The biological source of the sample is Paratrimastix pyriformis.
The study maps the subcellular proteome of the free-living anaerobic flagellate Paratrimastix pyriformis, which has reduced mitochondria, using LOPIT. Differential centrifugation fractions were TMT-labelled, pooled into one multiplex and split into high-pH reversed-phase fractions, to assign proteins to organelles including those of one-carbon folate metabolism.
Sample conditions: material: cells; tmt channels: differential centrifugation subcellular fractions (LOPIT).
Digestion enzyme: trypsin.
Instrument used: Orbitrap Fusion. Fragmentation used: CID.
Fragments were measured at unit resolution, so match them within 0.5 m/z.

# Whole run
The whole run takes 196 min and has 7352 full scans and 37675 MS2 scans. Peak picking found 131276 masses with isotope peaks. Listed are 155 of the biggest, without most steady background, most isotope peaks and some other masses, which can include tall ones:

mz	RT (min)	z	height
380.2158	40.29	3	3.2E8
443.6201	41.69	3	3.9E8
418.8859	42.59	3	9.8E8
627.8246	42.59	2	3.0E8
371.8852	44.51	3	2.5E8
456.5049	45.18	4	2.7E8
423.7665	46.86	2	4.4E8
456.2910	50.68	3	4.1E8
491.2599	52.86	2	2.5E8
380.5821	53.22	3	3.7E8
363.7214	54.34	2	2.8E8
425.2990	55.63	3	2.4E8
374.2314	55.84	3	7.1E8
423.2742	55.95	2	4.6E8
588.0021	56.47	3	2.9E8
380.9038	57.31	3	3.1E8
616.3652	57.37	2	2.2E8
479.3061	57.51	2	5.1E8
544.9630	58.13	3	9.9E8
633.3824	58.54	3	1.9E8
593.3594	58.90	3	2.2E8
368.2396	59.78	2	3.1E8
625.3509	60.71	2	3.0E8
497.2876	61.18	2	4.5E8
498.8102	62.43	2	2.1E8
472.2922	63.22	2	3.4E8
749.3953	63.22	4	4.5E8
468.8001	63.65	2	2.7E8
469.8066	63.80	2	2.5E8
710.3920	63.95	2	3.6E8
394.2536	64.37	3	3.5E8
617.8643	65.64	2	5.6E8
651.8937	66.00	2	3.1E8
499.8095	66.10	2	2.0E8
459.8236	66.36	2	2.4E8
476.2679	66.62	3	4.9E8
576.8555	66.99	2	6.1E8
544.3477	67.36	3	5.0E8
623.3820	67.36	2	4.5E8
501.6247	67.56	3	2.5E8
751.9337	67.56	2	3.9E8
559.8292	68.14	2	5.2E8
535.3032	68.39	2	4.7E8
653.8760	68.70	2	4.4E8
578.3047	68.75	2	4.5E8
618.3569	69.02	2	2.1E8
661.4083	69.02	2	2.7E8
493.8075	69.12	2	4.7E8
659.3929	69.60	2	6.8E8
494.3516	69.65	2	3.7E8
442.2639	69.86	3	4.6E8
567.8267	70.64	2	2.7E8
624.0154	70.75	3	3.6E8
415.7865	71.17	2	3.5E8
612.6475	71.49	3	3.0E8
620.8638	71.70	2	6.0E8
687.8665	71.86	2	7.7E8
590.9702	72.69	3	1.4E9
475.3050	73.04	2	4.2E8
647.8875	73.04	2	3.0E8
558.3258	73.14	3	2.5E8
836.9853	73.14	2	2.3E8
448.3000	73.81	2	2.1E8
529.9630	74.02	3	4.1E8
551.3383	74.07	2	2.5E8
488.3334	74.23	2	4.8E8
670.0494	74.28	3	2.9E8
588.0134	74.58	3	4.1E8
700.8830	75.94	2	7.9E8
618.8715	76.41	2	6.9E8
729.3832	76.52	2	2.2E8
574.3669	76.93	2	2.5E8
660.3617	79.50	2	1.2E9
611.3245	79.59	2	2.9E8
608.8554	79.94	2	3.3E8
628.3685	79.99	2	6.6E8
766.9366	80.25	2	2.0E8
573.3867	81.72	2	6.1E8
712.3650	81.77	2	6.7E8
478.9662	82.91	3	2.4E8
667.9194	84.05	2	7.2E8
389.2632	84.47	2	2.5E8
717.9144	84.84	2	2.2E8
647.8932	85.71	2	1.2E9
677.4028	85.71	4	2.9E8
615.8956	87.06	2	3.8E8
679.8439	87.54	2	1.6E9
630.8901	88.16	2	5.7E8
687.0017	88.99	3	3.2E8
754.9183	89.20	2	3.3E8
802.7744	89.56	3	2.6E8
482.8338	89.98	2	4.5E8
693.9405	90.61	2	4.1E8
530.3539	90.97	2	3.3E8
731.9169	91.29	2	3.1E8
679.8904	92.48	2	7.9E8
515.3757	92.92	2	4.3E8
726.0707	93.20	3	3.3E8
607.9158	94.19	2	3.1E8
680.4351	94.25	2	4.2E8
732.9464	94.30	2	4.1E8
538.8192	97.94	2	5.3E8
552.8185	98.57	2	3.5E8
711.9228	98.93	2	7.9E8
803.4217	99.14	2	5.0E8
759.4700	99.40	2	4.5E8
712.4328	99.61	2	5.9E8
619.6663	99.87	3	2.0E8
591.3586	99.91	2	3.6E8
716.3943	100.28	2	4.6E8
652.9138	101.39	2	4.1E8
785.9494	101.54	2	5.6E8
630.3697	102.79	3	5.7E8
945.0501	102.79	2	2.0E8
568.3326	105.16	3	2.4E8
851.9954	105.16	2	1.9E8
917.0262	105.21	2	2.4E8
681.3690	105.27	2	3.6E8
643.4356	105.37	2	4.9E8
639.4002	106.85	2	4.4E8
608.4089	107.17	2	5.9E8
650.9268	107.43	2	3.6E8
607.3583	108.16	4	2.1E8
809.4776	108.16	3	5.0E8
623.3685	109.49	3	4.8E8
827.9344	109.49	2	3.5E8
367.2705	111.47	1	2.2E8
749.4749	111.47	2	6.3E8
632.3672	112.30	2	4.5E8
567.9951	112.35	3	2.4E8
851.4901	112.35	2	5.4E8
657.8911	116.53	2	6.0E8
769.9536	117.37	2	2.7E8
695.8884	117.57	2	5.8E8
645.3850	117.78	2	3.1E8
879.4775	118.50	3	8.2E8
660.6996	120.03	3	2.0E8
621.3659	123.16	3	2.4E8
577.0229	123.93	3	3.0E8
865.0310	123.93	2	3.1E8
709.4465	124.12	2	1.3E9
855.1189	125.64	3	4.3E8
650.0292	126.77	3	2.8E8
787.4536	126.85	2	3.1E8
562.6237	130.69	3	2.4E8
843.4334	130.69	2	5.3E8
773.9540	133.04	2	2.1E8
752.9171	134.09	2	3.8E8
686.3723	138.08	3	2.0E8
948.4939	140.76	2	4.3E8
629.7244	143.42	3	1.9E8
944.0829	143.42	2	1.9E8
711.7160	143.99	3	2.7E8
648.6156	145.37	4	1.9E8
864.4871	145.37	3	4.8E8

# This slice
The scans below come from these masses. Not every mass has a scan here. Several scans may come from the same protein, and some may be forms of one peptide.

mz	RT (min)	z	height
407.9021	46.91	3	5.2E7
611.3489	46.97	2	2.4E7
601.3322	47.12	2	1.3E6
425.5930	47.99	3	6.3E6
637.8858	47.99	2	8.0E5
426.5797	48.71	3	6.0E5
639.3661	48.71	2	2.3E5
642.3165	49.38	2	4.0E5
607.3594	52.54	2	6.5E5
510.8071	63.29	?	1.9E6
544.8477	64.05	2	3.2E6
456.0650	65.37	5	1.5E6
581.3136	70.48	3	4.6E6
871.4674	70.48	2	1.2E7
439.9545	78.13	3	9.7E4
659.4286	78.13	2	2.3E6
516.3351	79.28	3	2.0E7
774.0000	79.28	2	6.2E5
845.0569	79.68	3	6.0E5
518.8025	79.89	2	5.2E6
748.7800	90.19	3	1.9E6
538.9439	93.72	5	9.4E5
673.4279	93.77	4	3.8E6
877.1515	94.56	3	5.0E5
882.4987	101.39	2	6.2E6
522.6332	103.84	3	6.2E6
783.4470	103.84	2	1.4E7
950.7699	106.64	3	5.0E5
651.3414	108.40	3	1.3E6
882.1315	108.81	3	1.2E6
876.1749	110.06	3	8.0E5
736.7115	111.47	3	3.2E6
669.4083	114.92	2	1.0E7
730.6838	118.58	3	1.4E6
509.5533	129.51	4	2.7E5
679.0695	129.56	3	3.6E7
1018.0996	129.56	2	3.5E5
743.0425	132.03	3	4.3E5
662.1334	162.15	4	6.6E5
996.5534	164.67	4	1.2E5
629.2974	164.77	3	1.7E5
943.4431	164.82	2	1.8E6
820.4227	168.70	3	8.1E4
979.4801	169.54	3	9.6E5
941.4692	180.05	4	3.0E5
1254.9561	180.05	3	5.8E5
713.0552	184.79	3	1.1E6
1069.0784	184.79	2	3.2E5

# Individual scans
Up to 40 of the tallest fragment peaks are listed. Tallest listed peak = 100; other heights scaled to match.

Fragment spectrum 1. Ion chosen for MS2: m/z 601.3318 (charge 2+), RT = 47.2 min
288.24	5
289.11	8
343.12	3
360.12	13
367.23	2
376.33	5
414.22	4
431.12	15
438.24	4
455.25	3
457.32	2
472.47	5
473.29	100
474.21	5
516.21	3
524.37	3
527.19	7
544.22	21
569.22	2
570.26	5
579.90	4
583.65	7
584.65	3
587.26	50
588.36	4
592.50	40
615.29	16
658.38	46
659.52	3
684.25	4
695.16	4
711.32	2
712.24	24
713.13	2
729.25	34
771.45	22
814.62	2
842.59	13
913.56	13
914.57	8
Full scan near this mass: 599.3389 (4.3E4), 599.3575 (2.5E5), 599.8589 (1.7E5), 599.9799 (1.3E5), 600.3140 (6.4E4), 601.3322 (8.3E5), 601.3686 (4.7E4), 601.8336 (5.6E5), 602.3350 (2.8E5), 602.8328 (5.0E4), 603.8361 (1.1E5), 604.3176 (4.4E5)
Ions assigned:
376.33,y1
473.29,y2
587.26,y3
658.38,y4
771.45,y5
842.59,y6
913.56,y7
457.32,y7(2+)
289.11,b2
360.12,b3
431.12,b4
544.22,b5
615.29,b6
729.25,b7
455.25,y2-H2O
570.26,y3-NH3
343.12,b3-NH3
414.22,b4-NH3
527.19,b5-NH3
711.32,b7-H2O
712.24,b7-NH3
516.21,a5
592.50,prec-H2O(2+)
474.21,y2 13C
588.36,y3 13C
659.52,y4 13C
713.13,b7-NH3 13C
914.57,y7 13C
Hits:
- C(cam)QAALANPK(tmt) (99%)

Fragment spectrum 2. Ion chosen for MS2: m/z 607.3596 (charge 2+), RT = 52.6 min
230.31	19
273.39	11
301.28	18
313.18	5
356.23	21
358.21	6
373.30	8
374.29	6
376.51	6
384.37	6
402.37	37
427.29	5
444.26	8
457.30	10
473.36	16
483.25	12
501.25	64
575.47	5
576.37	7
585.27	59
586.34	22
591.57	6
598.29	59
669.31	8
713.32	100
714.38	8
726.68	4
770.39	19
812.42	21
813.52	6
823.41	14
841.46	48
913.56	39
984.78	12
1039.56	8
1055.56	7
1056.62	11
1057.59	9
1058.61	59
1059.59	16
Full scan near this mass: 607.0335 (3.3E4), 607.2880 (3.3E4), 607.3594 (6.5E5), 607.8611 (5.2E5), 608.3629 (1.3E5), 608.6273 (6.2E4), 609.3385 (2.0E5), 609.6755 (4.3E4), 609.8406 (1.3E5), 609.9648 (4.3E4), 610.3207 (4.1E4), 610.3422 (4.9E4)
Ions assigned:
373.30,y3
444.26,y4
273.39,y5(2+)
713.32,y7
812.42,y8
913.56,y9
457.30,y9(2+)
301.28,b1
402.37,b2
501.25,b3
669.31,b5
770.39,b6
841.46,b7
1039.56,b9
356.23,y3-NH3
427.29,y4-NH3
384.37,b2-H2O
483.25,b3-H2O
823.41,b7-H2O
473.36,a3
714.38,y7 13C
Hits:
- (tmt)-ATVPATAPTR (99%)

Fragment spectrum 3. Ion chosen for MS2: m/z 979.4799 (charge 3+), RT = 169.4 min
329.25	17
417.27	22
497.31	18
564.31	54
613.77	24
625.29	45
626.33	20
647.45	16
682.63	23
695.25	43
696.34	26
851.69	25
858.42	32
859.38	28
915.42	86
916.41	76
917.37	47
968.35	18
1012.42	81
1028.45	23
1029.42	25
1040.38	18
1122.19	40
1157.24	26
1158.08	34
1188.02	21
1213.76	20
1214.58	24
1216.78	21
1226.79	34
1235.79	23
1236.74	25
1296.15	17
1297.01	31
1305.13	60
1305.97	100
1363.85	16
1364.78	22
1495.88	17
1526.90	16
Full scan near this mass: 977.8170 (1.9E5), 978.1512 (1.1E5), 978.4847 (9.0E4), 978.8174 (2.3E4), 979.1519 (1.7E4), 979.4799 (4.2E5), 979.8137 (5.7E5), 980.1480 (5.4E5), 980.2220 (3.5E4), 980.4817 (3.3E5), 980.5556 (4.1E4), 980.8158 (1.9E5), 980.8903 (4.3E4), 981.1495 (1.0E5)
Ions assigned:
417.27,y3
564.31,y4
695.25,y5
858.42,y6
915.42,y7
1028.45,y8
1213.76,y10
851.69,y15(2+)
329.25,b4
497.31,b6
625.29,b7
1235.79,b12
1363.85,b14
682.63,b14(2+)
1040.38,b21(2+)
626.33,b7 13C
696.34,y5 13C
Hits:
- TGGIPAQPWDIVGAMTQGQIGYMFQNR (90%)

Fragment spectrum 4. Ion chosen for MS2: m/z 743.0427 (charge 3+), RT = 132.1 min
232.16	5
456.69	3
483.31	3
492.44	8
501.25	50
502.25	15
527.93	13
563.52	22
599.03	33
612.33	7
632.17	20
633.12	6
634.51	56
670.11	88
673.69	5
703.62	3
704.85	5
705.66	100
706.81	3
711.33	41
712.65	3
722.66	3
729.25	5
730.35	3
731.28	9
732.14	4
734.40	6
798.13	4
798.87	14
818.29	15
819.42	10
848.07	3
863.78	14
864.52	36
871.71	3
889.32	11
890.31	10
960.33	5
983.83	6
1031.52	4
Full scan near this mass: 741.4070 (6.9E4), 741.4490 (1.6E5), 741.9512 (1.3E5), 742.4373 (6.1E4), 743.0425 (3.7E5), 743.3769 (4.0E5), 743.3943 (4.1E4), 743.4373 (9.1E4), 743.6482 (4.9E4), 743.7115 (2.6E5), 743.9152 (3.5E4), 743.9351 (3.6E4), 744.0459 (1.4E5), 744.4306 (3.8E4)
Ions assigned:
232.16,y2
501.25,y5
632.17,y6
818.29,y8
889.32,y9
960.33,y10
1031.52,y11
527.93,b12(2+)
563.52,b13(2+)
599.03,b14(2+)
634.51,b15(2+)
670.11,b16(2+)
705.66,b17(2+)
798.87,b19(2+)
863.78,b20(2+)
502.25,y5 13C
633.12,y6 13C
819.42,y8 13C
Hits:
- (tmt)-GGAAAAAAAAAAAAAAAADMPGDGR (90%)

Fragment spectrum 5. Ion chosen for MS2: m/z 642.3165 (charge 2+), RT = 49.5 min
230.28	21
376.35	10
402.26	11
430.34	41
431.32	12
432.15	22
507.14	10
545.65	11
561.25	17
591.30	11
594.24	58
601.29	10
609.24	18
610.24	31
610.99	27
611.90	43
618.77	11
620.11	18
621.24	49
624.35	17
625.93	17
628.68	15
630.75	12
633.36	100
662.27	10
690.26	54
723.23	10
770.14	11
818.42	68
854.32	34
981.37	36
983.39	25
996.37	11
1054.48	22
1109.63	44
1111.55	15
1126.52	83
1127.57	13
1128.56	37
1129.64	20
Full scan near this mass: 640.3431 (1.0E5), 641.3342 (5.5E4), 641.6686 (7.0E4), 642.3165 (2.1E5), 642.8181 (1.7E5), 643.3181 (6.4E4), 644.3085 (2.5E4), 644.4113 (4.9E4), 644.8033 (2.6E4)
Ions assigned:
594.24,y4
723.23,y5
854.32,y6
983.39,y7
430.34,b2
561.25,b3
690.26,b4
818.42,b5
981.37,b6
402.26,a2
662.27,a4
633.36,prec-H2O(2+)
431.32,b2 13C
Hits:
- (tmt)-AEMEQYQR (99%)

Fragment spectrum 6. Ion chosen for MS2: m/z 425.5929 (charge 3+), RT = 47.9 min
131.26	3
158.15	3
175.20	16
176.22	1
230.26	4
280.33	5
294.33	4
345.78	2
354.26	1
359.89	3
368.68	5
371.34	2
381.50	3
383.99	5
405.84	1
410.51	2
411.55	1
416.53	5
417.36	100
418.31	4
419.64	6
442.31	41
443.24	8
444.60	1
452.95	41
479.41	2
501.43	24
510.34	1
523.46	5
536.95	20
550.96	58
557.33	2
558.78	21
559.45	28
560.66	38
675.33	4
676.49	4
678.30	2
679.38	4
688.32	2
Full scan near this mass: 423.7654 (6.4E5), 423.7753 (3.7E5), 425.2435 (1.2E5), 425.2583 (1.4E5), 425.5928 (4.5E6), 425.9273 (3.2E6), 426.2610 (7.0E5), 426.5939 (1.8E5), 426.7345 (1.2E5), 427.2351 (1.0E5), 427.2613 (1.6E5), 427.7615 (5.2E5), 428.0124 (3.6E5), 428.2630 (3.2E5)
Ions assigned:
175.20,y1
371.34,y3
442.31,y4
557.33,y5
688.32,y6
294.33,b1(2+)
359.89,b2(2+)
417.36,b3(2+)
452.95,b4(2+)
501.43,b5(2+)
550.96,b6(2+)
158.15,y1-NH3
559.45,a1
443.24,y4 13C
Hits:
- (tmt)-K(tmt)MDAPVR (99%)

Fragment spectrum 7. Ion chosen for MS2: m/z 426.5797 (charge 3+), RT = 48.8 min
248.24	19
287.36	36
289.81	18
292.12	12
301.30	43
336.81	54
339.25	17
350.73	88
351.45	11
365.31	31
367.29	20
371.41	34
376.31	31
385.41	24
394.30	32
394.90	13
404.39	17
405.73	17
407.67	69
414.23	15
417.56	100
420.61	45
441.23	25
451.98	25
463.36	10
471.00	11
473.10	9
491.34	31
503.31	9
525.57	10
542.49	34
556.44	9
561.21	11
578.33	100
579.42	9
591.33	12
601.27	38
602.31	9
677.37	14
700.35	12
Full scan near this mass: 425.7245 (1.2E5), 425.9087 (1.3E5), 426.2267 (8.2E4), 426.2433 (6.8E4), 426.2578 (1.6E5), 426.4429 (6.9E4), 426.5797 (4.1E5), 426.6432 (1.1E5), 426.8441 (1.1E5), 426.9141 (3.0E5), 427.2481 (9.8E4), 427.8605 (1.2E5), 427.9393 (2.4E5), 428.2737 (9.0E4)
Ions assigned:
376.31,y1
491.34,y2
578.33,y3
289.81,y3(2+)
677.37,y4
367.29,b1
601.27,b3
301.30,b3(2+)
700.35,b4
350.73,b4(2+)
394.30,b5(2+)
451.98,b6(2+)
385.41,b5-H2O(2+)
339.25,a1 or y4(2+)
420.61,prec-H2O(3+)
579.42,y3 13C
602.31,b3 13C
Hits:
- (tmt)-HSFVSDK(tmt) (98%)

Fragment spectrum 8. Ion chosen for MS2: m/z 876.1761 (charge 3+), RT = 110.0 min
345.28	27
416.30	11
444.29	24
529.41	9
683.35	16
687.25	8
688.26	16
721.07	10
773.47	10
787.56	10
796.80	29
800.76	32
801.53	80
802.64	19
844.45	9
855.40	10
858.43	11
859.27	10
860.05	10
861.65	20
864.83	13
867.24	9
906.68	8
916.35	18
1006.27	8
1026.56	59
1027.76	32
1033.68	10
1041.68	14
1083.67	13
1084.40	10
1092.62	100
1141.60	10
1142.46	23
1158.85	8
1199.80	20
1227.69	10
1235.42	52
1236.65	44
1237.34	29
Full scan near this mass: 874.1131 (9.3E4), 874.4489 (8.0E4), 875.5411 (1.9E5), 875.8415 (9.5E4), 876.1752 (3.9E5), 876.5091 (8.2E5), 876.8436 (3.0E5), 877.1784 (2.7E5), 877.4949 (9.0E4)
Ions assigned:
1026.56,y10
721.07,y12(2+)
916.35,y15(2+)
1092.62,y19(2+)
1141.60,y20(2+)
345.28,b1
444.29,b2
683.35,b5
800.76,b11(2+)
906.68,b13(2+)
1006.27,b15(2+)
1041.68,b16(2+)
416.30,a2
1027.76,y10 13C
Hits:
- (tmt)-DVPAAIINYGK(tmt)PNAQALGTVR (99%)

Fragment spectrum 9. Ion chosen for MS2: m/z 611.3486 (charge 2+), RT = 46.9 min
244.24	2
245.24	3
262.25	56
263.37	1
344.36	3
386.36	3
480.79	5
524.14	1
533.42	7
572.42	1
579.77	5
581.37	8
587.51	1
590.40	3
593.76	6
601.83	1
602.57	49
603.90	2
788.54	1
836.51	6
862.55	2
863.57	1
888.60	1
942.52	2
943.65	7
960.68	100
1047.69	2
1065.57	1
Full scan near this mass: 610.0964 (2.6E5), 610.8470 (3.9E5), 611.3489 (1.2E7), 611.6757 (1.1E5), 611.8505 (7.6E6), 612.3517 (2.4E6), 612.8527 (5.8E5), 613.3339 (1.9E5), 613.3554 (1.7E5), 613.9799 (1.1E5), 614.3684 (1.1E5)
Ions assigned:
262.25,y2
533.42,y5
836.51,y8
386.36,b1
590.40,b3
788.54,b5
960.68,b7
480.79,b7(2+)
1047.69,b8
245.24,y2-NH3
572.42,b3-H2O
943.65,b7-NH3
602.57,prec-H2O(2+)
Hits:
- (tmt)-RGFVVGDSR (99%)

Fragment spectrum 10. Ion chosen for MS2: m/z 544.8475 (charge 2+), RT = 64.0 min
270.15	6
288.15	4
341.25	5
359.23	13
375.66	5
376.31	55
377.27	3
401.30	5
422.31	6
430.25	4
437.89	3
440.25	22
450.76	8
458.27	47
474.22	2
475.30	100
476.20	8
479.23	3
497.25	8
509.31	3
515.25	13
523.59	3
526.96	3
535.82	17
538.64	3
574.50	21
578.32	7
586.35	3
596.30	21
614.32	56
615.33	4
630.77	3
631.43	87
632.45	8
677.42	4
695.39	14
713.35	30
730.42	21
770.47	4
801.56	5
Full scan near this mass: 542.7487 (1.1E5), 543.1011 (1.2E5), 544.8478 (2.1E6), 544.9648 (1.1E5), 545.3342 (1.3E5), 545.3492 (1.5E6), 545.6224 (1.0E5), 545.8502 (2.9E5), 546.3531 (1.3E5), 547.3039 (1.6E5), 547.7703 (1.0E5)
Ions assigned:
376.31,y1
475.30,y2
574.50,y3
631.43,y4
730.42,y5
801.56,y6
401.30,y6(2+)
450.76,y7(2+)
288.15,b3
359.23,b4
458.27,b5
515.25,b6
614.32,b7
713.35,b8
270.15,b3-H2O
341.25,b4-H2O
440.25,b5-H2O
497.25,b6-H2O
596.30,b7-H2O
695.39,b8-H2O
430.25,a5
586.35,a7
535.82,prec-H2O(2+)
377.27,y1 13C
476.20,y2 13C
615.33,b7 13C
632.45,y4 13C
Hits:
- STVAVGVVK(tmt) (99%)

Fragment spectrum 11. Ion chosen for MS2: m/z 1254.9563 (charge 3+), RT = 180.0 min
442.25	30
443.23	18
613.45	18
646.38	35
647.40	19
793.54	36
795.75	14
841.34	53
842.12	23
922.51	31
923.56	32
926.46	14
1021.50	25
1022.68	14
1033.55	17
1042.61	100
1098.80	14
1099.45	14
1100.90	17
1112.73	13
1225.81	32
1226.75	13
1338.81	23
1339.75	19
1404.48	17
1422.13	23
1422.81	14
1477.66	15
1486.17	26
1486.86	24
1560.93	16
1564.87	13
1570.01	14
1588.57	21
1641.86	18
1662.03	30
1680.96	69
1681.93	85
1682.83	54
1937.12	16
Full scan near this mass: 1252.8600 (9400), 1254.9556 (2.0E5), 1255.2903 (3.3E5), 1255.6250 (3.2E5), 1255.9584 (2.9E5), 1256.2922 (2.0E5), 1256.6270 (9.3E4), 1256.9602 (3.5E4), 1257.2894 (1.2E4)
Ions assigned:
442.25,y4
646.38,y6
793.54,y7
922.51,y8
1021.50,y9
1098.80,y21(2+)
926.46,b6
1112.73,b7
1225.81,b8
613.45,b8(2+)
1338.81,b9
1680.96,b12
841.34,b12(2+)
1486.17,b25(2+)
647.40,y6 13C
1022.68,y9 13C
1226.75,b8 13C
1339.75,b9 13C
1681.93,b12 13C
Hits:
- (tmt)-QGYYANWILDNLPSASTSSTDEVVEFGFPLGR (90%)

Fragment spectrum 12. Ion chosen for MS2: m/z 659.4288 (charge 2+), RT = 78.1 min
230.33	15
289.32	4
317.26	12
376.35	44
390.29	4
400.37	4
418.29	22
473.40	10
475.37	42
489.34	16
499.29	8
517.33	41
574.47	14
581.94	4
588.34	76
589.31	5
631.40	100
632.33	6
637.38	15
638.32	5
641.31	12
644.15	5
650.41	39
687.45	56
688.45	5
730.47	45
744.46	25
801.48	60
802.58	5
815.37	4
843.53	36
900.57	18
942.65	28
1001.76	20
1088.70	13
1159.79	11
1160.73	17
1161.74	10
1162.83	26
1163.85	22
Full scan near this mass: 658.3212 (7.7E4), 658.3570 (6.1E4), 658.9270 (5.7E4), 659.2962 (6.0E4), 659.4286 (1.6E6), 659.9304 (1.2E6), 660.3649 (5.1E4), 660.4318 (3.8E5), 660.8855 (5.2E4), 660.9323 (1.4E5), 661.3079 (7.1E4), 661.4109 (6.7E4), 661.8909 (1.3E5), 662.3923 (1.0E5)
Compared with scan 10, this peptide measures about 229.16 Da heavier. Shared peaks include that scan's y1, y2, y3, y4, y5 and y6. Shifted by that mass: scan 10's b3 to 517.33, b4 to 588.34, b5 to 687.45, b6 to 744.46, b7 to 843.53.
Ions assigned:
376.35,y1
475.37,y2
574.47,y3
631.40,y4
730.47,y5
801.48,y6
900.57,y7
1001.76,y8
317.26,b1
418.29,b2
517.33,b3
588.34,b4
687.45,b5
744.46,b6
843.53,b7
942.65,b8
400.37,b2-H2O
499.29,b3-H2O
289.32,a1
390.29,a2
489.34,a3
650.41,prec-H2O(2+)
589.31,b4 13C
632.33,y4 13C
688.45,b5 13C
802.58,y6 13C
Hits:
- (tmt)-STVAVGVVK(tmt) (99%)

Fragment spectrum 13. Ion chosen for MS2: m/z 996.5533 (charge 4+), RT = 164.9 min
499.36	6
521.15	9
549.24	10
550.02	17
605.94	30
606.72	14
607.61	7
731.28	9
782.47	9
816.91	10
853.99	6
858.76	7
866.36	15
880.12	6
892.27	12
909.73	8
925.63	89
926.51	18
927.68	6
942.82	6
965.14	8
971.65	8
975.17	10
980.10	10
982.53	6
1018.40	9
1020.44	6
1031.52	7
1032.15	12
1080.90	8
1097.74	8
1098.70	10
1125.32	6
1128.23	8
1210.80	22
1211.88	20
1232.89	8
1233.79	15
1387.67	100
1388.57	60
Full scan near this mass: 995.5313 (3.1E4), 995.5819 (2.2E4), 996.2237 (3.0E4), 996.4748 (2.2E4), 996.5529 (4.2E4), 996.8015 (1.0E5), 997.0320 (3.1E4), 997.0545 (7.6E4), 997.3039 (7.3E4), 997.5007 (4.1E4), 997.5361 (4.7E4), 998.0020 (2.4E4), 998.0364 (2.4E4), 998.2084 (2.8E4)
Ions assigned:
1031.52,y18(2+)
1387.67,y25(2+)
499.36,b3
782.47,b6
1097.74,b11
549.24,b11(2+)
1210.80,b12
605.94,b12(2+)
1018.40,b21(2+)
925.63,b18(2+) or y25(3+)
1211.88,b12 13C
Hits:
- (tmt)-GVIVIASGGGGIPVISDEAGGFTGVEAVIDK(tmt)DLAGQR (60%)

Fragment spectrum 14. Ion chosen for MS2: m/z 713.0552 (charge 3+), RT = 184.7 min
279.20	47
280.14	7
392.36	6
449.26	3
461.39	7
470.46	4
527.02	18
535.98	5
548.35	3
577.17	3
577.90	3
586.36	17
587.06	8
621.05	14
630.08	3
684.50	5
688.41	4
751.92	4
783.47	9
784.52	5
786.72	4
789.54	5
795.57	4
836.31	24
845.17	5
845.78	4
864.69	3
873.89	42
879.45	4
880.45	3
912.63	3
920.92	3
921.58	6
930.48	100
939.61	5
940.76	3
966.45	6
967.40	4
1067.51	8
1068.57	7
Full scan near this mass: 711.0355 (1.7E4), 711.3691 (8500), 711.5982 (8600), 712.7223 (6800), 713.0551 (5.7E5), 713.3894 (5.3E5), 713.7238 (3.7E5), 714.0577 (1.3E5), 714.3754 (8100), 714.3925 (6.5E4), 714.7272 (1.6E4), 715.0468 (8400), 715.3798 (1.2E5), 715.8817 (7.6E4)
Ions assigned:
279.20,y2
449.26,y4
548.35,y5
879.45,y8
966.45,y9
1067.51,y10
684.50,b4
783.47,b5
586.36,b9(2+)
630.08,b10(2+)
751.92,b12(2+)
795.57,b13(2+)
845.17,b14(2+)
873.89,b15(2+)
930.48,b16(2+)
939.61,b7-H2O
527.02,b8-H2O(2+)
621.05,b10-H2O(2+)
836.31,b14-H2O(2+)
784.52,b5 13C
880.45,y8 13C
940.76,b7-H2O 13C
Hits:
- (tmt)-VELLVSSITSDESVGLPY (99%)

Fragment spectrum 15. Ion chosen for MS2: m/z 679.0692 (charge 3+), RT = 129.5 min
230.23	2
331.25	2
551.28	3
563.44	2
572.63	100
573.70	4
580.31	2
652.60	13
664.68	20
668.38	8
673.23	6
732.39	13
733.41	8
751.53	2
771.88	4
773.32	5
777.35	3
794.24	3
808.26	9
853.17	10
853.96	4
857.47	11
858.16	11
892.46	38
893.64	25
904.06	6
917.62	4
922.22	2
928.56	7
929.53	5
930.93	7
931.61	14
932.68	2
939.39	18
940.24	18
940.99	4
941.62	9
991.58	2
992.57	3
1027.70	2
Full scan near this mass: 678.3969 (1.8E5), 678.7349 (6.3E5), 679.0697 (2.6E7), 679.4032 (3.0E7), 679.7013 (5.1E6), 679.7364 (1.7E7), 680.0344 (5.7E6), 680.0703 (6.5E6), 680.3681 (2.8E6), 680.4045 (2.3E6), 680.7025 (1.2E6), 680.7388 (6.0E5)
Ions assigned:
732.39,y6
572.63,y10(2+)
853.17,y15(2+)
331.25,b1
551.28,b3
777.35,b5
892.46,b6
991.58,b7
652.60,b10(2+)
751.53,b12(2+)
808.26,b13(2+)
857.47,b14(2+)
930.93,b15(2+)
673.23,prec-H2O(3+)
733.41,y6 13C
893.64,b6 13C
Hits:
- (tmt)-TYGLLDVVGRPTIVFR (99%)

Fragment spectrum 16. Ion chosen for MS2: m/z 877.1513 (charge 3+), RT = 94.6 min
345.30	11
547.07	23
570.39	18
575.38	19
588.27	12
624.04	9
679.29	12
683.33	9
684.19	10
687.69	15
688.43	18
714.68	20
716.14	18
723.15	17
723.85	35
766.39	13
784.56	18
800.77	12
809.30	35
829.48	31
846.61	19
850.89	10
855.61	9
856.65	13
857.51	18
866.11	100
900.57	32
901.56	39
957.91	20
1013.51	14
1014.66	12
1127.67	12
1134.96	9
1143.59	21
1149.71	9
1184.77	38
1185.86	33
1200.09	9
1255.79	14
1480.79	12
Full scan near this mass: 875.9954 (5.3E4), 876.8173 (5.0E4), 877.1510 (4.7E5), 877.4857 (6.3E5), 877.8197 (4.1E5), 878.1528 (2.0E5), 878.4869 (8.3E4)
Ions assigned:
345.30,y3
588.27,y5
829.48,y7
900.57,y8
1013.51,y9
1127.67,y10
1184.77,y11
1255.79,y12
1480.79,y14
570.39,b3
784.56,b5
547.07,b8(2+)
1149.71,b9
575.38,b9(2+)
624.04,b10(2+)
723.85,b12(2+)
809.30,b14(2+)
957.91,b17(2+)
1143.59,b20(2+)
1200.09,b21(2+)
766.39,b5-H2O
856.65,b15-H2O(2+)
683.33,b4 or y13-H2O(2+)
687.69,y20(3+) or b11(2+)
714.68,b12-H2O(2+) or y21-H2O(3+)
1014.66,y9 13C
1185.86,y11 13C
Hits:
- (tmt)-QIVLTHGNGPQAGNLALQQDLGR (99%)

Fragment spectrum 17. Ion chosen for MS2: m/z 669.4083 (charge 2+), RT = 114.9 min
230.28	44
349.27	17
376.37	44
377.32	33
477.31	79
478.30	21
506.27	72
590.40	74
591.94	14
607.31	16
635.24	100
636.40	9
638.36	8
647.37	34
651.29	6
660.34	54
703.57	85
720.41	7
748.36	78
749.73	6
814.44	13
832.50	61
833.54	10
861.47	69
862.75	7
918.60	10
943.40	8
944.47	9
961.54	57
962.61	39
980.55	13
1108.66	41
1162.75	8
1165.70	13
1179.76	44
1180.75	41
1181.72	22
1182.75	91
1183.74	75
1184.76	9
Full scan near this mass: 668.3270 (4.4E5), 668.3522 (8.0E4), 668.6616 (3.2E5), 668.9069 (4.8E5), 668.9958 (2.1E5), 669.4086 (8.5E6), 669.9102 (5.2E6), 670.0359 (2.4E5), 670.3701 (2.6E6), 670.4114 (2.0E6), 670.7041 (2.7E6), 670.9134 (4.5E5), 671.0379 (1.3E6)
Ions assigned:
376.37,y1
477.31,y2
590.40,y3
703.57,y4
832.50,y5
961.54,y6
506.27,b2
635.24,b3
748.36,b4
861.47,b5
814.44,y5-H2O
944.47,b6-H2O
349.27,a1
607.31,a3
720.41,a4
660.34,prec-H2O(2+)
636.40,b3 13C
833.54,y5 13C
Hits:
- (tmt)-FEELLTK(tmt) (99%)

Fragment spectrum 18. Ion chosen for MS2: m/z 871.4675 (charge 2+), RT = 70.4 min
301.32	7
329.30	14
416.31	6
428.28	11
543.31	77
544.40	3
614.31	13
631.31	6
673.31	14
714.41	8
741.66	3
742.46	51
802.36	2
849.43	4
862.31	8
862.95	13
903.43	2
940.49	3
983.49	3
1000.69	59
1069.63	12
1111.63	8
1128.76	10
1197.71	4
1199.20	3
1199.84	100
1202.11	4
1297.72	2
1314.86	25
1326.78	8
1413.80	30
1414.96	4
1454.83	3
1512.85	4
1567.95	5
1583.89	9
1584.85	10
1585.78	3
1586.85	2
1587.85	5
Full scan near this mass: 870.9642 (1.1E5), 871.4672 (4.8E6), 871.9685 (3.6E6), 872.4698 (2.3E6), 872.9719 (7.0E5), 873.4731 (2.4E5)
Ions assigned:
416.31,y3
673.31,y5
802.36,y6
903.43,y7
1000.69,y8
1128.76,y9
1199.84,y10
1314.86,y11
1413.80,y12
329.30,b1
428.28,b2
543.31,b3
614.31,b4
742.46,b5
940.49,b7
1069.63,b8
1197.71,b9
1326.78,b10
1454.83,b11
1567.95,b12
983.49,y8-NH3
1111.63,y9-NH3
1297.72,y11-NH3
301.32,a1
714.41,a5
862.31,prec-H2O(2+)
544.40,b3 13C
1414.96,y12 13C
Hits:
- (tmt)-VVDAQPTEQEQLR (99%)

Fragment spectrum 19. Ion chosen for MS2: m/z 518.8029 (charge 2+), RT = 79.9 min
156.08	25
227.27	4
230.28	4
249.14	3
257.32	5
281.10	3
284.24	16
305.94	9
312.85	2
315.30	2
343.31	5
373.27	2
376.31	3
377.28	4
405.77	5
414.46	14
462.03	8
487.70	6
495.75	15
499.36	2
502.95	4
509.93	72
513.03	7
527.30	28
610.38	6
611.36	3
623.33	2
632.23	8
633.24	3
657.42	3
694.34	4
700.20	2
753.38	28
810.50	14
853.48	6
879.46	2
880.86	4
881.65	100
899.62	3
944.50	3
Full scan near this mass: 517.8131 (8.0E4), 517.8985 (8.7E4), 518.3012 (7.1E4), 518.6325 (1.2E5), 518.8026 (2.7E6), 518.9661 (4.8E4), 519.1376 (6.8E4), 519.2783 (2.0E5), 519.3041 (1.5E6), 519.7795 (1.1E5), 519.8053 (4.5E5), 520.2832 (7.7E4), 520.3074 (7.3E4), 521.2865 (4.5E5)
Ions assigned:
156.08,y1
227.27,y2
284.24,y3
623.33,y6
694.34,y7
343.31,b1
414.46,b2
527.30,b3
753.38,b5
810.50,b6
881.65,b7
315.30,a1
499.36,a3
853.48,a7
509.93,prec-H2O(2+)
Hits:
- (tmt)-LALPEGAH (99%)

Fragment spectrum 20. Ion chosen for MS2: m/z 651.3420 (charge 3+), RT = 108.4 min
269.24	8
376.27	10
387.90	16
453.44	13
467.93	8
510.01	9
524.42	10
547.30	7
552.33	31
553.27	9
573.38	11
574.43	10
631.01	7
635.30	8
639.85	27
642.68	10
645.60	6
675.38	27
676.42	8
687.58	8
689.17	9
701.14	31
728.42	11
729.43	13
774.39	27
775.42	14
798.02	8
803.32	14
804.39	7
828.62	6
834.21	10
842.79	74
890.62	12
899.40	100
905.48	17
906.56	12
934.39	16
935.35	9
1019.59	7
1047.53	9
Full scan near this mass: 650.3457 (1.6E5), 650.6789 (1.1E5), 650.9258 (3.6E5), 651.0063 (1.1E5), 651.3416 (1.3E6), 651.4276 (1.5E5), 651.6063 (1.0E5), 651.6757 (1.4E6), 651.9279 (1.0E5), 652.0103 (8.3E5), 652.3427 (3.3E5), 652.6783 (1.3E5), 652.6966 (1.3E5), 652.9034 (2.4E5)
Ions assigned:
269.24,y2
552.33,y5
689.17,y6
803.32,y7
934.39,y8
467.93,y8(2+)
1047.53,y9
524.42,y9(2+)
547.30,b3
675.38,b4
774.39,b5
905.48,b6
453.44,b6(2+)
510.01,b7(2+)
701.14,b10(2+)
842.79,b13(2+)
899.40,b14(2+)
645.60,prec-H2O(3+)
553.27,y5 13C
676.42,b4 13C
775.42,b5 13C
804.39,y7 13C
906.56,b6 13C
935.35,y8 13C
Hits:
- (tmt)-FVAQVMIMNHPGEIH (99%)

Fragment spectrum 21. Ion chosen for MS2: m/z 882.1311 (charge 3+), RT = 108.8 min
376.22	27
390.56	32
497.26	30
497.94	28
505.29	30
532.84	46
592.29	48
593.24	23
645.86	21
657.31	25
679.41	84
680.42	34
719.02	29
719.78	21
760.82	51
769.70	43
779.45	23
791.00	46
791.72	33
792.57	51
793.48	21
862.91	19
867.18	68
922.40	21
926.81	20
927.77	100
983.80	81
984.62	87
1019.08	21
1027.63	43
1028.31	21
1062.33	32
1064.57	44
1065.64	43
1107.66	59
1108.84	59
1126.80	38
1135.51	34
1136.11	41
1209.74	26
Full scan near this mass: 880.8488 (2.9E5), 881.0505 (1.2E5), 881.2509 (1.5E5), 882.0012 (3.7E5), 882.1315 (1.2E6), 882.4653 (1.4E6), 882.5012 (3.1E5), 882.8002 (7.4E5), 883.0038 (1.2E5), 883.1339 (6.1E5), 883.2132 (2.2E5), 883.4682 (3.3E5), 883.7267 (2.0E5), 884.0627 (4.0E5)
Ions assigned:
376.22,y1
505.29,y2
592.29,y3
679.41,y4
792.57,y5
1107.66,y7
791.00,y12(2+)
779.45,b6
497.26,b8(2+)
1064.57,b9
532.84,b9(2+)
719.02,b13(2+)
769.70,b14(2+)
862.91,b15(2+)
926.81,b16(2+)
983.80,b17(2+)
593.24,y3 13C
680.42,y4 13C
793.48,y5 13C
Hits:
- (tmt)-GAHNVAVDAPAGFTWELSSEK(tmt) (99%)

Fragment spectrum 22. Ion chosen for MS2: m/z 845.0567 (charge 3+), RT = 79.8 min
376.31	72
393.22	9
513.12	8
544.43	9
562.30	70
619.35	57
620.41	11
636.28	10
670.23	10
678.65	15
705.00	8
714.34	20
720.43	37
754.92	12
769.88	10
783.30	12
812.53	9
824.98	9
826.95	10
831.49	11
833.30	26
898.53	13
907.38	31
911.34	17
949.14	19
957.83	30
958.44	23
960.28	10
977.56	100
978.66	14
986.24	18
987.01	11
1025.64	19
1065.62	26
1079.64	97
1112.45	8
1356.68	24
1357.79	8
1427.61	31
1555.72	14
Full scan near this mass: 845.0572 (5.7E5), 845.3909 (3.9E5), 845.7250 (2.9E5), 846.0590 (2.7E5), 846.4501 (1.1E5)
Ions assigned:
376.31,y1
562.30,y2
619.35,y3
720.43,y4
754.92,y11(2+)
393.22,b1
636.28,b3
783.30,b4
911.34,b5
1025.64,b6
1112.45,b7
1356.68,b9
678.65,b9(2+)
1427.61,b10
714.34,b10(2+)
1555.72,b11
907.38,b13(2+)
957.83,b14(2+)
986.24,b15(2+)
1079.64,b16(2+)
544.43,y2-H2O
831.49,y5-H2O
898.53,b13-H2O(2+)
977.56,b15-H2O(2+)
620.41,y3 13C
1357.79,b9 13C
Hits:
- (tmt)-YNEM(ox)QNSDEAQEETGWK(tmt) (99%)

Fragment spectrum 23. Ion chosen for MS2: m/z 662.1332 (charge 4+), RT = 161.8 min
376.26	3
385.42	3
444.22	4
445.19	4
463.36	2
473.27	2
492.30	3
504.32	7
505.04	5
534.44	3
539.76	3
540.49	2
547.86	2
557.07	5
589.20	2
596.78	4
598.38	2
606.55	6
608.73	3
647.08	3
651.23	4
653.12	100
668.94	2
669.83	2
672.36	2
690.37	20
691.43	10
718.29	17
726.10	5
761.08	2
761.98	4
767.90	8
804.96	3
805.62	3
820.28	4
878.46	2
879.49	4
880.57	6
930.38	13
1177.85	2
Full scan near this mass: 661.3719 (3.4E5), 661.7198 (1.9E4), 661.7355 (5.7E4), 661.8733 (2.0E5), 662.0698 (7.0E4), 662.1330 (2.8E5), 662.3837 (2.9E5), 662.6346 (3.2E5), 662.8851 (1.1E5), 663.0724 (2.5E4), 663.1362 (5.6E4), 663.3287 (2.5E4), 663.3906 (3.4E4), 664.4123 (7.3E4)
Ions assigned:
376.26,y1
504.32,y7(2+)
718.29,y11(2+)
930.38,y15(2+)
653.12,y16(3+)
492.30,b2
690.37,b4
672.36,b4-H2O
691.43,b4 13C
Hits:
- (tmt)-YVPTPPDIVQDLAGLINHPK(tmt) (99%)

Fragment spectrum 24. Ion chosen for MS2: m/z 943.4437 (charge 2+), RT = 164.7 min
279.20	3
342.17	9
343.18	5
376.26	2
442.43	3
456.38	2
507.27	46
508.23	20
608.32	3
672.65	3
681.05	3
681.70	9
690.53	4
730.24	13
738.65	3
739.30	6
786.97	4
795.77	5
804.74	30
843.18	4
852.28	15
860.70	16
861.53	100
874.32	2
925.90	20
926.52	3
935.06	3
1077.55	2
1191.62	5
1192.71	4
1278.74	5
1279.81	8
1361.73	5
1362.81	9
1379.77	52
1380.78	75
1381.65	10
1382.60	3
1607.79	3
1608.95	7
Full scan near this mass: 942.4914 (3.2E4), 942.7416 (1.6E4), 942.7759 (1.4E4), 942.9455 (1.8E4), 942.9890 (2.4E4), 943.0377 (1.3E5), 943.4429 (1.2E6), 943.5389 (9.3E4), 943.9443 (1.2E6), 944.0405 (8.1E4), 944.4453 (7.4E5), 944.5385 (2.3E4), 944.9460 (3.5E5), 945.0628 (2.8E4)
Ions assigned:
279.20,y2
507.27,y4
608.32,y5
456.38,b2
874.32,b5
1191.62,b8
1278.74,b9
1379.77,b10
1607.79,b12
1361.73,b10-H2O
508.23,y4 13C
1192.71,b8 13C
Hits:
- (tmt)-LLEC(cam)ESDDSTPMLF (99%)

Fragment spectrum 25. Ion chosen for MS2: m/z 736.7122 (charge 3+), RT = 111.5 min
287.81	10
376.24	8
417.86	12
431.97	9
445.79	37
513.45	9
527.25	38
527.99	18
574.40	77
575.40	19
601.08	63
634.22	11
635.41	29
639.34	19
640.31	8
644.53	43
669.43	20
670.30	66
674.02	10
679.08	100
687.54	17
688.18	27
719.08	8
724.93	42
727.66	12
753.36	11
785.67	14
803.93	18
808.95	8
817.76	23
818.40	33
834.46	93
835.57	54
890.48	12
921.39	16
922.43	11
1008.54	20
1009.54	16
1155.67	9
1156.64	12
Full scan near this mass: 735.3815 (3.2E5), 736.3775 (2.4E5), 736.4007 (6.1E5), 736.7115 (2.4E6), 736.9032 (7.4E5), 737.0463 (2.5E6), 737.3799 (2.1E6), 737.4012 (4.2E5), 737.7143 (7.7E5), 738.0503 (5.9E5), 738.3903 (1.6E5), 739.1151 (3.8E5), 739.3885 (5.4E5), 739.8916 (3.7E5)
Ions assigned:
376.24,y1
574.40,y3
287.81,y3(2+)
834.46,y5
417.86,y5(2+)
921.39,y6
1008.54,y7
1155.67,y8
785.67,y11(2+)
639.34,b3
753.36,b4
890.48,b5
445.79,b5(2+)
527.25,b6(2+)
601.08,b7(2+)
644.53,b8(2+)
688.18,b9(2+)
817.76,b11(2+)
635.41,b8-H2O(2+)
808.95,b11-H2O(2+)
575.40,y3 13C
640.31,b3 13C
835.57,y5 13C
922.43,y6 13C
1009.54,y7 13C
Hits:
- (tmt)-FFDNHYFSSPYPTK(tmt) (99%)

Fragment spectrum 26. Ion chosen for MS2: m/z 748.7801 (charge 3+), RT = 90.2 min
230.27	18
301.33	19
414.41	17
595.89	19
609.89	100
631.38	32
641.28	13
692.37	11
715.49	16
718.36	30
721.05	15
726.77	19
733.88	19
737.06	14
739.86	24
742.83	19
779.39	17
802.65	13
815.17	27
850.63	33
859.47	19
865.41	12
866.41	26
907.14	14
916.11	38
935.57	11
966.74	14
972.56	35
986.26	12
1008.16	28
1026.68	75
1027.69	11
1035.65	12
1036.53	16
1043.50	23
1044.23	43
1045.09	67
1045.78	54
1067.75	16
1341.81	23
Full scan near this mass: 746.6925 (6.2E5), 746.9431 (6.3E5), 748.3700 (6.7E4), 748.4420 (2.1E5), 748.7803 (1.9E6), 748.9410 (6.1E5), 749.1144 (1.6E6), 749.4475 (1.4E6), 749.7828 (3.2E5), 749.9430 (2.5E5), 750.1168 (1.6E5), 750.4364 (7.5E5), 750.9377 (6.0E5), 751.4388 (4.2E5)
Against scan 8, this peptide measures about 382.19 Da lighter. Recurring here: scan 8's y10, y12(2+) and y15(2+). Moved by the same mass, divided by the ion's charge: scan 8's b5 to 301.33 (b1 here), b11(2+) to 609.89 (b7(2+) here), b13(2+) to 715.49 (b9(2+) here), b15(2+) to 815.17 (b11(2+) here), b16(2+) to 850.63 (b12(2+) here).
Ions assigned:
1026.68,y10
692.37,y11(2+)
721.05,y12(2+)
802.65,y13(2+)
859.47,y14(2+)
916.11,y15(2+)
972.56,y16(2+)
301.33,b1
414.41,b2
641.28,b4
609.89,b7(2+)
715.49,b9(2+)
815.17,b11(2+)
850.63,b12(2+)
935.57,b14(2+)
986.26,b15(2+)
1035.65,b16(2+)
907.14,b13(2+) or y15-H2O(2+)
1027.69,y10 13C
Hits:
- (tmt)-AIINYGK(tmt)PNAQALGTVR (99%)

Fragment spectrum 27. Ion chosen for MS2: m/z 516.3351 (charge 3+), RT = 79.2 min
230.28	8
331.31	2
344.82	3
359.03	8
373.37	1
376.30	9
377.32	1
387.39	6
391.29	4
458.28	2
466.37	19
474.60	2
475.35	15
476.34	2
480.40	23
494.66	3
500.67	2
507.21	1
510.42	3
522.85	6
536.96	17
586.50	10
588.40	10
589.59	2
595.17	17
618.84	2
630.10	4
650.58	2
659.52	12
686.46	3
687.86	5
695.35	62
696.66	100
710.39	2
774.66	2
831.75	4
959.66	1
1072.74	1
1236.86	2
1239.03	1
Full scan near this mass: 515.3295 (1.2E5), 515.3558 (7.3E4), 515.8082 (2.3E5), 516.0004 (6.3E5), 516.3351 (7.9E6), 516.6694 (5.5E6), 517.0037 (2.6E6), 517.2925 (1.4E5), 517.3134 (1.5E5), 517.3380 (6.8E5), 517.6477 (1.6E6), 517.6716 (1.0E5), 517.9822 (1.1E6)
Ions assigned:
376.30,y1
475.35,y2
588.40,y3
774.66,y4
831.75,y5
595.17,y6(2+)
387.39,b3(2+)
959.66,b4
480.40,b4(2+)
1072.74,b5
536.96,b5(2+)
586.50,b6(2+)
359.03,b2(2+) or b1
510.42,prec-H2O(3+)
377.32,y1 13C
476.34,y2 13C
589.59,y3 13C
Hits:
- (tmt)-EK(tmt)GWIVK(tmt) (99%)

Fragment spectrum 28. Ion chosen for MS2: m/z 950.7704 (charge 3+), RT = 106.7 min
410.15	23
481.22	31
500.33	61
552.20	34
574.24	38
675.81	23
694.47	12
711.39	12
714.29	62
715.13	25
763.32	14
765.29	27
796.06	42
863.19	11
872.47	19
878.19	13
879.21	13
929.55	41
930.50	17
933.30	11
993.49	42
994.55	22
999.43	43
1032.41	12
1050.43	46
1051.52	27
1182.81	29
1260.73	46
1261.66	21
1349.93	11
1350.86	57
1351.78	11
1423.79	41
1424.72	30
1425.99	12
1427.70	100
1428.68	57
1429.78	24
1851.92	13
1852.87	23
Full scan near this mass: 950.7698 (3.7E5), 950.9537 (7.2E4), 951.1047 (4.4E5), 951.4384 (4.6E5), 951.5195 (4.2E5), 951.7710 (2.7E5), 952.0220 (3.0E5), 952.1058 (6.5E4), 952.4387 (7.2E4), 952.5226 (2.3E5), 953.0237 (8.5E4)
Ions assigned:
694.47,y5
765.29,y6
999.43,y8
500.33,y8(2+)
1427.70,y12
714.29,y12(2+)
796.06,y13(2+)
929.55,y16(2+)
763.32,b5
993.49,b7
1050.43,b8
1260.73,b10
1423.79,b11
1851.92,b15
1032.41,b8-H2O
994.55,b7 13C
1051.52,b8 13C
1261.66,b10 13C
1424.72,b11 13C
1428.68,y12 13C
Hits:
- (tmt)-EGFTVDDGPLYPESDPHAQEMMR (90%)

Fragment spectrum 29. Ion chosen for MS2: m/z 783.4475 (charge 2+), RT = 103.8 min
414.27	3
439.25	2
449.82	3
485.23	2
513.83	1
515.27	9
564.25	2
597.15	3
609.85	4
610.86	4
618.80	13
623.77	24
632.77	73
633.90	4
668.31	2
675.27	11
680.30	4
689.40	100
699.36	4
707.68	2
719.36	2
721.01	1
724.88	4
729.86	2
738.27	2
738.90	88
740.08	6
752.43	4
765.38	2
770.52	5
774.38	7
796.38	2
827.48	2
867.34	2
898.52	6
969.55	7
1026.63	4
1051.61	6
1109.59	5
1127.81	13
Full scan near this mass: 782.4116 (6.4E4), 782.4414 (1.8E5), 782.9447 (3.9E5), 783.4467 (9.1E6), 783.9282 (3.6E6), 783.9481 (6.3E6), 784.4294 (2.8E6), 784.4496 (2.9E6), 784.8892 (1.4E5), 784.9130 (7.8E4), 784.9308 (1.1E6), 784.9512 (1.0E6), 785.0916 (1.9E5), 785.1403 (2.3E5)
Ions assigned:
439.25,y4
668.31,y7
1051.61,y12
515.27,b3
699.36,b5
770.52,b6
827.48,b7
898.52,b8
969.55,b9
1026.63,b10
1127.81,b11
632.77,b12(2+)
689.40,b13(2+)
738.90,b14(2+)
752.43,b6-H2O
1109.59,b11-H2O
Hits:
- (tmt)-AVDALAGAAGTHIVA (99%)

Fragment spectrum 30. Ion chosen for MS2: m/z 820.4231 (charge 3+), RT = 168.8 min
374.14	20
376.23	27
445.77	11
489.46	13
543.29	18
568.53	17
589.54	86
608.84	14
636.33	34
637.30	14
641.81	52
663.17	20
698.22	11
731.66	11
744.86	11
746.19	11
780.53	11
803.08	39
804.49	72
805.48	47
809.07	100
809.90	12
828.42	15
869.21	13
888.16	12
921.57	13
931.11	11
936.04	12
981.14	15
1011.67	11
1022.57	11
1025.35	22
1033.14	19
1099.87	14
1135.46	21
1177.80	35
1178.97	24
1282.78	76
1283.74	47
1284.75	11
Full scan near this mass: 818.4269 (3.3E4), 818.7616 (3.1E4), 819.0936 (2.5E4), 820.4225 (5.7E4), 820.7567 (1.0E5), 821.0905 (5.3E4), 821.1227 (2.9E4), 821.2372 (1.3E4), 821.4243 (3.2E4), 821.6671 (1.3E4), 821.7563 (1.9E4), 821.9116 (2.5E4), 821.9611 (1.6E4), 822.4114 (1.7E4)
Ions assigned: none
Hits: unidentified

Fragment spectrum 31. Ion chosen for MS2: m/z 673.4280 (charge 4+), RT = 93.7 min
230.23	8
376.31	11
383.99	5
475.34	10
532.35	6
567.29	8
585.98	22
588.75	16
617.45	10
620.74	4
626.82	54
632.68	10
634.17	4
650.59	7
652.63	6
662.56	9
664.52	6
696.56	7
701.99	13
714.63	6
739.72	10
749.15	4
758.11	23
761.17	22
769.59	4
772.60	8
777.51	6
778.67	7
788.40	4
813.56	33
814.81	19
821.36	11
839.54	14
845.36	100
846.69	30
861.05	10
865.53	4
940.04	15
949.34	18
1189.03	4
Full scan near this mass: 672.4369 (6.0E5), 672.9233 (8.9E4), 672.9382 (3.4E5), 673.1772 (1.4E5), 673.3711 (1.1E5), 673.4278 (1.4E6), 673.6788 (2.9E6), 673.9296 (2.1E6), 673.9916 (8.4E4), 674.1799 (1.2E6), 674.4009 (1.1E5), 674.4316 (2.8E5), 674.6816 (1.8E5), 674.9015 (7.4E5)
Ions assigned:
376.31,y1
475.34,y2
813.56,y5
585.98,y6(2+)
650.59,y7(2+)
714.63,y8(2+)
758.11,y9(2+)
814.81,y10(2+)
865.53,y11(2+)
949.34,y13(2+)
788.40,y17(3+)
532.35,b8(2+)
632.68,b10(2+)
696.56,b11(2+)
761.17,b12(2+)
626.82,b13(3+)
701.99,b15(3+)
739.72,b16(3+)
772.60,b17(3+)
567.29,b3-NH3
664.52,b4-NH3
777.51,b5-NH3
588.75,b9(2+) or y3
940.04,b13(2+) or y13-H2O(2+)
Hits:
- (tmt)-VVRPIPATISQEK(tmt)PQLVK(tmt) (99%)

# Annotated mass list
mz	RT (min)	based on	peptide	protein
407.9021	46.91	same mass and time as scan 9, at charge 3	(tmt)-RGFVVGDSR	Elongation factor 1-alpha (A0ABQ8UB07)
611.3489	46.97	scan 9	(tmt)-RGFVVGDSR	Elongation factor 1-alpha (A0ABQ8UB07)
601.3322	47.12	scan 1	C(cam)QAALANPK(tmt)	Transmembrane 9 superfamily member (A0ABQ8UI02)
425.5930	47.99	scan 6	(tmt)-K(tmt)MDAPVR	Transmembrane 9 superfamily member (A0ABQ8UI02)
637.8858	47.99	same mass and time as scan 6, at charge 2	(tmt)-K(tmt)MDAPVR	Transmembrane 9 superfamily member (A0ABQ8UI02)
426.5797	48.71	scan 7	(tmt)-HSFVSDK(tmt)	Transmembrane 9 superfamily member (A0ABQ8UI02)
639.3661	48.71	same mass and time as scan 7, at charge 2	(tmt)-HSFVSDK(tmt)	Transmembrane 9 superfamily member (A0ABQ8UI02)
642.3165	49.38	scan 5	(tmt)-AEMEQYQR	Carbamate kinase (A0ABQ8UFR7)
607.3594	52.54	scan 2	(tmt)-ATVPATAPTR	Uncharacterized protein (A0ABQ8UBL5)
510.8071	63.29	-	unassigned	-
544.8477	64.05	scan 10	STVAVGVVK(tmt)	Elongation factor 1-alpha (A0ABQ8UB07)
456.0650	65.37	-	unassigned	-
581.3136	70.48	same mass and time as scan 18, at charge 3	(tmt)-VVDAQPTEQEQLR	Dolichyl-diphosphooligosaccharide--protein glycosyltransferase subunit 1 (A0ABQ8UTC9)
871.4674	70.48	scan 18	(tmt)-VVDAQPTEQEQLR	Dolichyl-diphosphooligosaccharide--protein glycosyltransferase subunit 1 (A0ABQ8UTC9)
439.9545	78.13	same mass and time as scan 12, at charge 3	(tmt)-STVAVGVVK(tmt)	Elongation factor 1-alpha (A0ABQ8UB07)
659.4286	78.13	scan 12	(tmt)-STVAVGVVK(tmt)	Elongation factor 1-alpha (A0ABQ8UB07)
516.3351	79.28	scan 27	(tmt)-EK(tmt)GWIVK(tmt)	Carbamate kinase (A0ABQ8UFR7)
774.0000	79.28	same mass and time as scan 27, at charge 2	(tmt)-EK(tmt)GWIVK(tmt)	Carbamate kinase (A0ABQ8UFR7)
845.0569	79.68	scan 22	(tmt)-YNEM(ox)QNSDEAQEETGWK(tmt)	Transmembrane 9 superfamily member (A0ABQ8UI02)
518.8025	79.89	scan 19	(tmt)-LALPEGAH	Dolichyl-diphosphooligosaccharide--protein glycosyltransferase subunit 1 (A0ABQ8UTC9)
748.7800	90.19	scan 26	(tmt)-AIINYGK(tmt)PNAQALGTVR	Carbamate kinase (A0ABQ8UFR7)
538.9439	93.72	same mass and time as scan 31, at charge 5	(tmt)-VVRPIPATISQEK(tmt)PQLVK(tmt)	Dolichyl-diphosphooligosaccharide--protein glycosyltransferase subunit 1 (A0ABQ8UTC9)
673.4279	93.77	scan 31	(tmt)-VVRPIPATISQEK(tmt)PQLVK(tmt)	Dolichyl-diphosphooligosaccharide--protein glycosyltransferase subunit 1 (A0ABQ8UTC9)
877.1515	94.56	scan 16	(tmt)-QIVLTHGNGPQAGNLALQQDLGR	Carbamate kinase (A0ABQ8UFR7)
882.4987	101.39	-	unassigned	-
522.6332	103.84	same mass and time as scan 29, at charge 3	(tmt)-AVDALAGAAGTHIVA	Carbamate kinase (A0ABQ8UFR7)
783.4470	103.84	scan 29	(tmt)-AVDALAGAAGTHIVA	Carbamate kinase (A0ABQ8UFR7)
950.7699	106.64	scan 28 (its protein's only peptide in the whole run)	(tmt)-EGFTVDDGPLYPESDPHAQEMMR	NSFL1 cofactor p47 (A0ABQ8UTG2) (rests on one peptide)
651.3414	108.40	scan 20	(tmt)-FVAQVMIMNHPGEIH	Elongation factor 1-alpha (A0ABQ8UB07)
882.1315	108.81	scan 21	(tmt)-GAHNVAVDAPAGFTWELSSEK(tmt)	Dolichyl-diphosphooligosaccharide--protein glycosyltransferase subunit 1 (A0ABQ8UTC9)
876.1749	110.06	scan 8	(tmt)-DVPAAIINYGK(tmt)PNAQALGTVR	Carbamate kinase (A0ABQ8UFR7)
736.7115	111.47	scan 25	(tmt)-FFDNHYFSSPYPTK(tmt)	Dolichyl-diphosphooligosaccharide--protein glycosyltransferase subunit 1 (A0ABQ8UTC9)
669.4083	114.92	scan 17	(tmt)-FEELLTK(tmt)	Elongation factor 1-alpha (A0ABQ8UB07)
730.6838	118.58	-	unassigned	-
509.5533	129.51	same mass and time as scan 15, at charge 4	(tmt)-TYGLLDVVGRPTIVFR	Dolichyl-diphosphooligosaccharide--protein glycosyltransferase subunit 1 (A0ABQ8UTC9)
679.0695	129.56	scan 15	(tmt)-TYGLLDVVGRPTIVFR	Dolichyl-diphosphooligosaccharide--protein glycosyltransferase subunit 1 (A0ABQ8UTC9)
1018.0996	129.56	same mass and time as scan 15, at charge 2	(tmt)-TYGLLDVVGRPTIVFR	Dolichyl-diphosphooligosaccharide--protein glycosyltransferase subunit 1 (A0ABQ8UTC9)
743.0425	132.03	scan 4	(tmt)-GGAAAAAAAAAAAAAAAADMPGDGR	Uncharacterized protein (A0ABQ8UBL5)
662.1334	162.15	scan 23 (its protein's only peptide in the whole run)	(tmt)-YVPTPPDIVQDLAGLINHPK(tmt)	DNA-directed RNA polymerase III subunit (A0ABQ8UQJ8) (rests on one peptide)
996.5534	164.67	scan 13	(tmt)-GVIVIASGGGGIPVISDEAGGFTGVEAVIDK(tmt)DLAGQR (uncertain)	Carbamate kinase (A0ABQ8UFR7), if the peptide is right
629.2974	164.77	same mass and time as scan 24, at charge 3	(tmt)-LLEC(cam)ESDDSTPMLF	Transmembrane 9 superfamily member (A0ABQ8UI02)
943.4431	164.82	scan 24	(tmt)-LLEC(cam)ESDDSTPMLF	Transmembrane 9 superfamily member (A0ABQ8UI02)
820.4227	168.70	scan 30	unassigned	-
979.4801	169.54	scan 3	TGGIPAQPWDIVGAMTQGQIGYMFQNR	Carbamate kinase (A0ABQ8UFR7)
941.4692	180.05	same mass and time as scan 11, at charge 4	(tmt)-QGYYANWILDNLPSASTSSTDEVVEFGFPLGR	Transmembrane 9 superfamily member (A0ABQ8UI02)
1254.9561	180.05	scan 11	(tmt)-QGYYANWILDNLPSASTSSTDEVVEFGFPLGR	Transmembrane 9 superfamily member (A0ABQ8UI02)
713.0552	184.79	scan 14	(tmt)-VELLVSSITSDESVGLPY	Transmembrane 9 superfamily member (A0ABQ8UI02)
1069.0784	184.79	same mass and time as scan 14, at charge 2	(tmt)-VELLVSSITSDESVGLPY	Transmembrane 9 superfamily member (A0ABQ8UI02)

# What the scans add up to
- Scans 1, 6, 7, 11, 14, 22 and 24: 7 peptides of Transmembrane 9 superfamily member (PAPYR_7008, A0ABQ8UI02). These scans cover residues 32-49, 97-110, 127-158, 240-255, 333-349 and 497-503 of its 663 residues.
- Scans 2 and 4: 2 peptides of Uncharacterized protein (PAPYR_9174, A0ABQ8UBL5). These scans cover residues 107-116 and 355-379 of its 559 residues.
- Scans 3, 5, 8, 16, 26, 27 and 29: 7 peptides of Carbamate kinase (PAPYR_6208, A0ABQ8UFR7). These scans cover residues 46-95, 149-155, 241-261, 263-270 and 305-319 of its 319 residues. Scan 13 may belong here too.
- Scans 9, 10, 12, 17 and 20: 4 peptides of Elongation factor 1-alpha (PAPYR_8223, A0ABQ8UB07). These scans cover residues 318-326, 336-350, 368-374 and 427-435 of its 455 residues.
- Scans 15, 18, 19, 21, 25 and 31: 6 peptides of Dolichyl-diphosphooligosaccharide--protein glycosyltransferase subunit 1 (PAPYR_1777, A0ABQ8UTC9). These scans cover residues 170-201, 408-449 and 699-711 of its 754 residues.